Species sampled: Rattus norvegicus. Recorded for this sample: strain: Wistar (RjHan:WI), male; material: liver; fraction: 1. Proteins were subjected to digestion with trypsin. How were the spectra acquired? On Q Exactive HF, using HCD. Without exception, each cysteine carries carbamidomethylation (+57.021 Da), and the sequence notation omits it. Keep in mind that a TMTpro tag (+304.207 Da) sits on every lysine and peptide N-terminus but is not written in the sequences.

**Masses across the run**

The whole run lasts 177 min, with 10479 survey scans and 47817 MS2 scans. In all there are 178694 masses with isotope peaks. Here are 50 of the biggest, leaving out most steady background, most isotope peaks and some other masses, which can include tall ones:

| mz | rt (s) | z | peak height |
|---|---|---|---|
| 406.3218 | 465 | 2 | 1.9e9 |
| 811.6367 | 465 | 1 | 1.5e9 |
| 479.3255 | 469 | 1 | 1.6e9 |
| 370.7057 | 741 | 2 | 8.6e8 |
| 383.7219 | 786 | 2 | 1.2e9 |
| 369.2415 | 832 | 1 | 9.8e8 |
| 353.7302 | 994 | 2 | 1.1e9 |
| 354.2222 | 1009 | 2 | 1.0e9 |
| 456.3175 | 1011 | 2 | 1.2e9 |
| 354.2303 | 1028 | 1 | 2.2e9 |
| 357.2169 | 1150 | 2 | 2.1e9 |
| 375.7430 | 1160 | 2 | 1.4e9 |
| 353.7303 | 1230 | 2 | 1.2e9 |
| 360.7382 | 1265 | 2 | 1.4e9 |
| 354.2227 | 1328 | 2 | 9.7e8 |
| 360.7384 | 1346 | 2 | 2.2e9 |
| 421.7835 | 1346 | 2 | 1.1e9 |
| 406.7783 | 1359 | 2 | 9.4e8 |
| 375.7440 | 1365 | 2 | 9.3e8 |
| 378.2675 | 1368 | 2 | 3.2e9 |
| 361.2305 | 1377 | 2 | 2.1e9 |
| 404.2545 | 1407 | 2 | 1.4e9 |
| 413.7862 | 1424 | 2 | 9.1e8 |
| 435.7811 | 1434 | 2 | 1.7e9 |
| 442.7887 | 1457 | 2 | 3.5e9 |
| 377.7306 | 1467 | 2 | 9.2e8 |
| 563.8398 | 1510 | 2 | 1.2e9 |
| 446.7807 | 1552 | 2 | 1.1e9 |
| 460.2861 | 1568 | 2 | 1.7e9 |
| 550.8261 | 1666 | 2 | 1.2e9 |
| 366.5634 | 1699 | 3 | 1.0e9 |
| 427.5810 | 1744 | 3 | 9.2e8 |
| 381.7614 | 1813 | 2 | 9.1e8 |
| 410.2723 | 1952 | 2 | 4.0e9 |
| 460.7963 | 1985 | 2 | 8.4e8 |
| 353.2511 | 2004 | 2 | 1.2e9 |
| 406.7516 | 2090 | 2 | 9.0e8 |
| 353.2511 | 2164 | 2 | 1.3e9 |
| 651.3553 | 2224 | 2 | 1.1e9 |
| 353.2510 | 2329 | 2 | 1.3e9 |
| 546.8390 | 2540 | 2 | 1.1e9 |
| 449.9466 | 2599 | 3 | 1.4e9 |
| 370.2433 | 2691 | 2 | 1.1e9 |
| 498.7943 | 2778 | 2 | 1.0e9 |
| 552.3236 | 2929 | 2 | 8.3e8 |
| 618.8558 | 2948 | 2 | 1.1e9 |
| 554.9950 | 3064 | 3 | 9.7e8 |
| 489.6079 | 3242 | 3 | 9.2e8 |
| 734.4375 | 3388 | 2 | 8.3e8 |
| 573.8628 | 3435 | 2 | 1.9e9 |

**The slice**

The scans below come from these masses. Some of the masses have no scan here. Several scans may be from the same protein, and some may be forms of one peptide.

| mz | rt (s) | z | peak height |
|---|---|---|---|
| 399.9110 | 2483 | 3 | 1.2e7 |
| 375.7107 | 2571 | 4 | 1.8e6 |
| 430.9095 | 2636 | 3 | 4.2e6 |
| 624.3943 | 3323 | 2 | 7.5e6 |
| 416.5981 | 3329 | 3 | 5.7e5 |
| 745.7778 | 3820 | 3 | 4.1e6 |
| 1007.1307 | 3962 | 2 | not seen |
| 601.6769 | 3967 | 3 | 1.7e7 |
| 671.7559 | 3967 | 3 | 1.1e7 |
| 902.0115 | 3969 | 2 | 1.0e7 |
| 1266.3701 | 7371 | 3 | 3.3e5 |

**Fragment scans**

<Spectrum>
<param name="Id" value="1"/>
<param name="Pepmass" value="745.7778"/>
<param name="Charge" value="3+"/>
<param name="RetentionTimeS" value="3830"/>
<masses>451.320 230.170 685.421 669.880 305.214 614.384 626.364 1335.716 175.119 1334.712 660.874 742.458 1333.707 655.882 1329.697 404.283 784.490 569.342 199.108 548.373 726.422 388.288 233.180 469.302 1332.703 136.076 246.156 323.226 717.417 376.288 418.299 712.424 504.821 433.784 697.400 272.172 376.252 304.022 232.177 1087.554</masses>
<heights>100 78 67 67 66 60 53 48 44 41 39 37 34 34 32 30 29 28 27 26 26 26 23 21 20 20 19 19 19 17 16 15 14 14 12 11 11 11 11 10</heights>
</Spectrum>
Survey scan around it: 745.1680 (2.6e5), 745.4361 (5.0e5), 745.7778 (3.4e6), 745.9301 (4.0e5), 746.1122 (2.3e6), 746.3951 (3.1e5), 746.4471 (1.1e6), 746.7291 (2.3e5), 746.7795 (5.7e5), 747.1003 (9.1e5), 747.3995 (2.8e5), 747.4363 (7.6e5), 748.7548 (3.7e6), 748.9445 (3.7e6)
Sequence: KEAAENSLVAYK - 99%
Protein: 14-3-3 protein epsilon (Ywhae, P62260)
Matched peaks:
ion	m/z
y1	451.320
y3	685.421
b7^2+	669.880
whole tag	305.214
y2	614.384
b6^2+	626.364
b7-H2O^2+	660.874
y4	784.490
b5^2+	569.342
b8^2+	726.422
b3^2+	469.302
immonium Y	136.076
b8-H2O^2+	717.417
b4^2+	504.821
b2^2+	433.784

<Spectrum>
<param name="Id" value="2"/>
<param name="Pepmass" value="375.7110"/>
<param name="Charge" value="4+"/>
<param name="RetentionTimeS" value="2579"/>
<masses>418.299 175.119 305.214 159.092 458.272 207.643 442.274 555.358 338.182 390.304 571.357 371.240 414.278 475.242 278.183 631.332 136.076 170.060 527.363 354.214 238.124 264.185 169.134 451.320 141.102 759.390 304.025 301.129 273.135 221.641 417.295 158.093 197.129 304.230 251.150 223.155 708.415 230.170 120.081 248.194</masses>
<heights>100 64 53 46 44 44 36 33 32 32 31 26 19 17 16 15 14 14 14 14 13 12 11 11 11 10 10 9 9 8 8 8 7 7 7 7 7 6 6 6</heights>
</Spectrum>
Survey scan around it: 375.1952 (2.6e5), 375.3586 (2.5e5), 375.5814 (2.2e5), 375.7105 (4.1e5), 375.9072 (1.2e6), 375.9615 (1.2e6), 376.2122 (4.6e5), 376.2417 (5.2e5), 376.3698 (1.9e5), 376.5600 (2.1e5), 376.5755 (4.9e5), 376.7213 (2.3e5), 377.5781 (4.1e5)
Sequence: HLWQGVHYR - 99%
Protein: Reticulon 4 interacting protein 1 (Rtn4ip1, A0ABK0LH61)
Matched peaks:
ion	m/z
y1	175.119
whole tag	305.214
immonium W	159.092
b1	442.274
b2	555.358
y2	338.182
a1	414.278
y3	475.242
b2^2+	278.183
y5	631.332
immonium Y	136.076
a2	527.363
y3^2+	238.124
y6	759.390
int(HY)	301.129
int(HY-CO)	273.135
b1^2+	221.641
y1-NH3	158.093

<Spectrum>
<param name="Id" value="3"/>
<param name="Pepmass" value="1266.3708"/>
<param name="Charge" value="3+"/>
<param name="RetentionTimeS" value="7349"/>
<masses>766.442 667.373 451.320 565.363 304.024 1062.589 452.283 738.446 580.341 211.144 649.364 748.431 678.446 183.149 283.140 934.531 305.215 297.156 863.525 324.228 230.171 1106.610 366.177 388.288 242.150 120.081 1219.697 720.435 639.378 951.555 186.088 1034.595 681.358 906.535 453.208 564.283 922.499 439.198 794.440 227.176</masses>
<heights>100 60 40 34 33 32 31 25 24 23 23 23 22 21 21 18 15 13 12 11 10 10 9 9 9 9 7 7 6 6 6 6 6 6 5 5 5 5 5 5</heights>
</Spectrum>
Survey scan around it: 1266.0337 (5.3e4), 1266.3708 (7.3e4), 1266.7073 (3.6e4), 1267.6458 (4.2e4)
Sequence: none found

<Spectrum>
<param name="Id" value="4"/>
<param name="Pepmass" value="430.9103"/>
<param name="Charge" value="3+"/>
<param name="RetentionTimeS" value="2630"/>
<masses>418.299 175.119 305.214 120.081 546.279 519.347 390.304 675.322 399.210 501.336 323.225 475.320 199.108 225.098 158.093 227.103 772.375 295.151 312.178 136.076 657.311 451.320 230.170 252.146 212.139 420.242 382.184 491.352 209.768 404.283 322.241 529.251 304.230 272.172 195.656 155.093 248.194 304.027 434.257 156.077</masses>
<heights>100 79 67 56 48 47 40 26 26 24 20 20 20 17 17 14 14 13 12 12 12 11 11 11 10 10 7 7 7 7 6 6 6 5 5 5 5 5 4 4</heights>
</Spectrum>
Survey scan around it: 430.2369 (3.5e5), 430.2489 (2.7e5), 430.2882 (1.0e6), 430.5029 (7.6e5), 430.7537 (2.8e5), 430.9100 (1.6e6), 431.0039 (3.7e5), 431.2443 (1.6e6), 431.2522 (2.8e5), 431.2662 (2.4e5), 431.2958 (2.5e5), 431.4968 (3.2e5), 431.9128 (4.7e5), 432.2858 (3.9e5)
Sequence: LTPEFSHR - 99%
Protein: Glutathione S-transferase LANCL1 (Lancl1, Q9QX69)
Matched peaks:
ion	m/z
b1	418.299
y1	175.119
whole tag	305.214
immonium F	120.081
y4	546.279
b2	519.347
a1	390.304
y5	675.322
y3	399.210
b2-H2O	501.336
int(TP)	199.108
int(SH)	225.098
y1-NH3	158.093
int(PE)	227.103
y6	772.375
y2-NH3	295.151
y2	312.178
y5-H2O	657.311
y3-NH3	382.184
a2	491.352
y4-NH3	529.251

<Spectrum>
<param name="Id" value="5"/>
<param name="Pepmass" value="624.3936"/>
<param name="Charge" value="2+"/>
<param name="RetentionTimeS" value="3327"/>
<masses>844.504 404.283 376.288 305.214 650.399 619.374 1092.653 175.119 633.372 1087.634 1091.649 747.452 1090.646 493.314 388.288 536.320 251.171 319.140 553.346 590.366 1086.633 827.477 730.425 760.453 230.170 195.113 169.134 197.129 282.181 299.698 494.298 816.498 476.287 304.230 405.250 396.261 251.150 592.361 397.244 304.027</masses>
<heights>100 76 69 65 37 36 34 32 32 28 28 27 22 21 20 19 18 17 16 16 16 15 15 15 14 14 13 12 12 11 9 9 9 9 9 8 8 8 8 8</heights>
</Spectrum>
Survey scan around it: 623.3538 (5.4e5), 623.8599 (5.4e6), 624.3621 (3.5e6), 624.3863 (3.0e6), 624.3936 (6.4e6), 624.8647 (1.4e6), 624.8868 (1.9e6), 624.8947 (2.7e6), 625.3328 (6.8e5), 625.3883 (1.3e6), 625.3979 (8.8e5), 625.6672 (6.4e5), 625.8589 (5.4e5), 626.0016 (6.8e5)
Sequence: VPPPPPIAR - 99%
Protein: Heterogeneous nuclear ribonucleoprotein C (Hnrnpc, G3V9R8)
Matched peaks:
ion	m/z
y8	844.504
b1	404.283
a1	376.288
whole tag	305.214
y6	650.399
y1	175.119
y6-NH3	633.372
y7	747.452
y5-NH3	536.320
y5	553.346
y8-NH3	827.477
y7-NH3	730.425
int(PP)	195.113
int(PIA)	282.181
int(PPPIA)	476.287
int(PPPI)	405.250

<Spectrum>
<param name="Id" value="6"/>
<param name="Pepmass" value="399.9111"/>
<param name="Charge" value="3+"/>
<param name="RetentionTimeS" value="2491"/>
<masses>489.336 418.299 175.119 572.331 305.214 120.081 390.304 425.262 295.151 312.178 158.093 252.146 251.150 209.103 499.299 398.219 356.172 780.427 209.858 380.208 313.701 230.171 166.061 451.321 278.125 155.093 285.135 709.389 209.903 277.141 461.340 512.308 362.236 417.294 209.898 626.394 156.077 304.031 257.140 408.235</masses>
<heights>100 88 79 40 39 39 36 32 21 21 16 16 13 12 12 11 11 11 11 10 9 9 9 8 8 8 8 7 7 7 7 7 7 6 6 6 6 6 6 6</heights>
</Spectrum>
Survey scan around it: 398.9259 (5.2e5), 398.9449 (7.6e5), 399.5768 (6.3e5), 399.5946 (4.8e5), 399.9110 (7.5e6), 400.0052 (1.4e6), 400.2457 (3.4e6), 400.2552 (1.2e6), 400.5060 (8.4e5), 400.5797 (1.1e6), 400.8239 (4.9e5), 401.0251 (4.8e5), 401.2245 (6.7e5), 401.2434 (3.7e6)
Sequence: IAHFIHR - 99%
Protein: Serine hydroxymethyltransferase (Shmt1, Q6TXG7)
Matched peaks:
ion	m/z
b2	489.336
b1	418.299
y1	175.119
y4	572.331
whole tag	305.214
immonium F	120.081
a1	390.304
y3	425.262
y2-NH3	295.151
y2	312.178
y1-NH3	158.093
int(IH)	251.150
int(AH)	209.103
int(HFI)	398.219
int(AHF)	356.172
y6	780.427
b3^2+	313.701
int(HF)	285.135
y5	709.389
a2	461.340
b6^2+	512.308
b3	626.394
int(HF-CO)	257.140
y3-NH3	408.235

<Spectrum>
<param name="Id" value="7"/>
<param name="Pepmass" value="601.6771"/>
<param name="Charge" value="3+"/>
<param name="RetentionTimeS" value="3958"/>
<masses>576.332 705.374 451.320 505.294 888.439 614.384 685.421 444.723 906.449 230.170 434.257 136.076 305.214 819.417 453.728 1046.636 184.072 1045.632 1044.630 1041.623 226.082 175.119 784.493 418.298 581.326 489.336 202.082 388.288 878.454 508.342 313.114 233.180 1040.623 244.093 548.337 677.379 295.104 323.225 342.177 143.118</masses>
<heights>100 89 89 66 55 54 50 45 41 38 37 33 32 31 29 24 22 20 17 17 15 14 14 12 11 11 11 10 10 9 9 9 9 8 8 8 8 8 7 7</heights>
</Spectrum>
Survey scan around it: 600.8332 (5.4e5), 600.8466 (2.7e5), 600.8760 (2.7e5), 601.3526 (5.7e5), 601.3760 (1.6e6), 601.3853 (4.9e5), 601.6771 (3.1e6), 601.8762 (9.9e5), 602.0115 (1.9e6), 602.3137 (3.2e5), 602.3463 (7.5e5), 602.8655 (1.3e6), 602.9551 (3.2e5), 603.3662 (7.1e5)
Against scan 1, the neutral mass is about 432.30 Da lighter. The peaks in common include that scan's y1, y2, y3 and y4.
Sequence: EAAENSLVAYK - 99%
Protein: 14-3-3 protein epsilon (Ywhae, P62260)
Matched peaks:
ion	m/z
b3	576.332
b4	705.374
y1	451.320
b2	505.294
b6-H2O	888.439
y2	614.384
y3	685.421
b6	906.449
b1	434.257
immonium Y	136.076
whole tag	305.214
b5	819.417
int(NS-H2O)	184.072
int(EN-H2O)	226.082
y4	784.493
int(NS)	202.082
a6	878.454
int(EN)	244.093
a3	548.337
a4	677.379

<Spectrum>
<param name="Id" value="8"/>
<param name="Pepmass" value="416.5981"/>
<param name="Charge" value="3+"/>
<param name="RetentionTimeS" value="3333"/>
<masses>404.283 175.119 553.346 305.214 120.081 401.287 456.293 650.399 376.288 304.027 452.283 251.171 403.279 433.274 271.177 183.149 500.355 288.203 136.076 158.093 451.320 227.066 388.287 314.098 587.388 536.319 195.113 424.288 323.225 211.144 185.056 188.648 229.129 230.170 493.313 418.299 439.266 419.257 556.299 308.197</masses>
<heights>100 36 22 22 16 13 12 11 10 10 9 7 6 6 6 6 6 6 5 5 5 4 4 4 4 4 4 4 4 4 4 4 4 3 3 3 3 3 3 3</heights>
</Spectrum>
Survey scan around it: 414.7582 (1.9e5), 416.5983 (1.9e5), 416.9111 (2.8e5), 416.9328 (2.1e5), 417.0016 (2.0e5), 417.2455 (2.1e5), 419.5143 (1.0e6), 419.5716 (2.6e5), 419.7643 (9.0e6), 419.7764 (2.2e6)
Same neutral mass as scan 5, in a different charge state and at about the same time. The peaks in common include that scan's b1, y1, y5 and y6.
Sequence: VPPPPPIAR - 99%
Protein: Heterogeneous nuclear ribonucleoprotein C (Hnrnpc, G3V9R8)
Matched peaks:
ion	m/z
b1	404.283
y1	175.119
y5	553.346
whole tag	305.214
y4	456.293
y6	650.399
a1	376.288
int(PI-CO)	183.149
y1-NH3	158.093
y5-NH3	536.319
int(PP)	195.113
int(PI)	211.144
y2-NH3	229.129
y4-NH3	439.266
int(PPI)	308.197

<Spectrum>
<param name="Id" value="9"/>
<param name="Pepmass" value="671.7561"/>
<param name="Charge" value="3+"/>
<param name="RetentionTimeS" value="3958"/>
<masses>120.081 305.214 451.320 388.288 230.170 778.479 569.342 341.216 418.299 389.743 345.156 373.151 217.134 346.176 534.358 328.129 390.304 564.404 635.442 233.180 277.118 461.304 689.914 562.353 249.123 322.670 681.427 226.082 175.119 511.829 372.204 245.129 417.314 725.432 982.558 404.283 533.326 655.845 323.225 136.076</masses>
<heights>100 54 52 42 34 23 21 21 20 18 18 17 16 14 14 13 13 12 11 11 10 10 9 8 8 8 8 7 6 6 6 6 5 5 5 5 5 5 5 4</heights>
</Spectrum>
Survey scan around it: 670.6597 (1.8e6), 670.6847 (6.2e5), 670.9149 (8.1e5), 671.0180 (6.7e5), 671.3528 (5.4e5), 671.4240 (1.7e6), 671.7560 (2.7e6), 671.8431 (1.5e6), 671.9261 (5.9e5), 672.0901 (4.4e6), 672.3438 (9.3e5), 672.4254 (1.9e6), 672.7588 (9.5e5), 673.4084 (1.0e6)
Sequence: LKGDDLQAIK - 99%
Protein: a variant or close relative of Heterogeneous nuclear ribonucleoprotein C (Hnrnpc, G3V9R8)
Matched peaks:
ion	m/z
whole tag	305.214
y1	451.320
b5^2+	569.342
b1	418.299
a1	390.304
y2	564.404
y3	635.442
b7^2+	689.914
b4^2+	511.829
b8^2+	725.432

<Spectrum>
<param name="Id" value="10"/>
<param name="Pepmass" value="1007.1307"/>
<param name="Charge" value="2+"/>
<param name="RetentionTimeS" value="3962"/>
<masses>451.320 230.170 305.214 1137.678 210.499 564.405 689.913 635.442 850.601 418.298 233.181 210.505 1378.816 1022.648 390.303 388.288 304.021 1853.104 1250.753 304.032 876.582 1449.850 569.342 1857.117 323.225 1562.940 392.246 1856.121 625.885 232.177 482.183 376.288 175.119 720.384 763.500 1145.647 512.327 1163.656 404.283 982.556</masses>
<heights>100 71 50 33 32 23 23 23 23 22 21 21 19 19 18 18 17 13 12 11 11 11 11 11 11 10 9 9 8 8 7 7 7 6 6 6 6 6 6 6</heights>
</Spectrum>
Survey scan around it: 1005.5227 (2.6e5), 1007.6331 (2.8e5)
The same neutral mass as scan 9, in a different charge state and at about the same time. Shared peaks include that scan's b1, b5^2+, b7^2+, y1, y2 and y3.
Sequence: LKGDDLQAIK - 99%
Protein: a variant or close relative of Heterogeneous nuclear ribonucleoprotein C (Hnrnpc, G3V9R8)
Matched peaks:
ion	m/z
y1	451.320
whole tag	305.214
b5	1137.678
y2	564.405
b7^2+	689.913
y3	635.442
b2	850.601
b1	418.298
b7	1378.816
b4	1022.648
a1	390.303
b6	1250.753
y5	876.582
b8	1449.850
b5^2+	569.342
b9	1562.940
b6^2+	625.885
int(KGDD)	720.384
y4	763.500
y8-H2O	1145.647
y8	1163.656

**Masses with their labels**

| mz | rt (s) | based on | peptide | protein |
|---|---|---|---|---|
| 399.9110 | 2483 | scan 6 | IAHFIHR | Shmt1 |
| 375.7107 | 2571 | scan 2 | HLWQGVHYR | Rtn4ip1 |
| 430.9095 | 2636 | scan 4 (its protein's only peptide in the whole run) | LTPEFSHR | Lancl1 (rests on one peptide) |
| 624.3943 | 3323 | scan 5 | VPPPPPIAR | Hnrnpc |
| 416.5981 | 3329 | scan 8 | VPPPPPIAR | Hnrnpc |
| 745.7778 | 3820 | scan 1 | KEAAENSLVAYK | Ywhae |
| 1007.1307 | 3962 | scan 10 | LKGDDLQAIK | a variant or close relative of Hnrnpc |
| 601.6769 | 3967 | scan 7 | EAAENSLVAYK | Ywhae |
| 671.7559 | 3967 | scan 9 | LKGDDLQAIK | a variant or close relative of Hnrnpc |
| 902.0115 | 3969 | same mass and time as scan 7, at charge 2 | EAAENSLVAYK | Ywhae |
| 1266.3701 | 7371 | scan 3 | not assigned | - |

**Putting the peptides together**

- Scans 1 and 7: 2 peptides of 14-3-3 protein epsilon (Ywhae, P62260). These scans cover residues 142-153 of its 255 residues.
- Scans 5, 8, 9 and 10: 2 peptides of Heterogeneous nuclear ribonucleoprotein C (Hnrnpc, G3V9R8) or of its close relatives.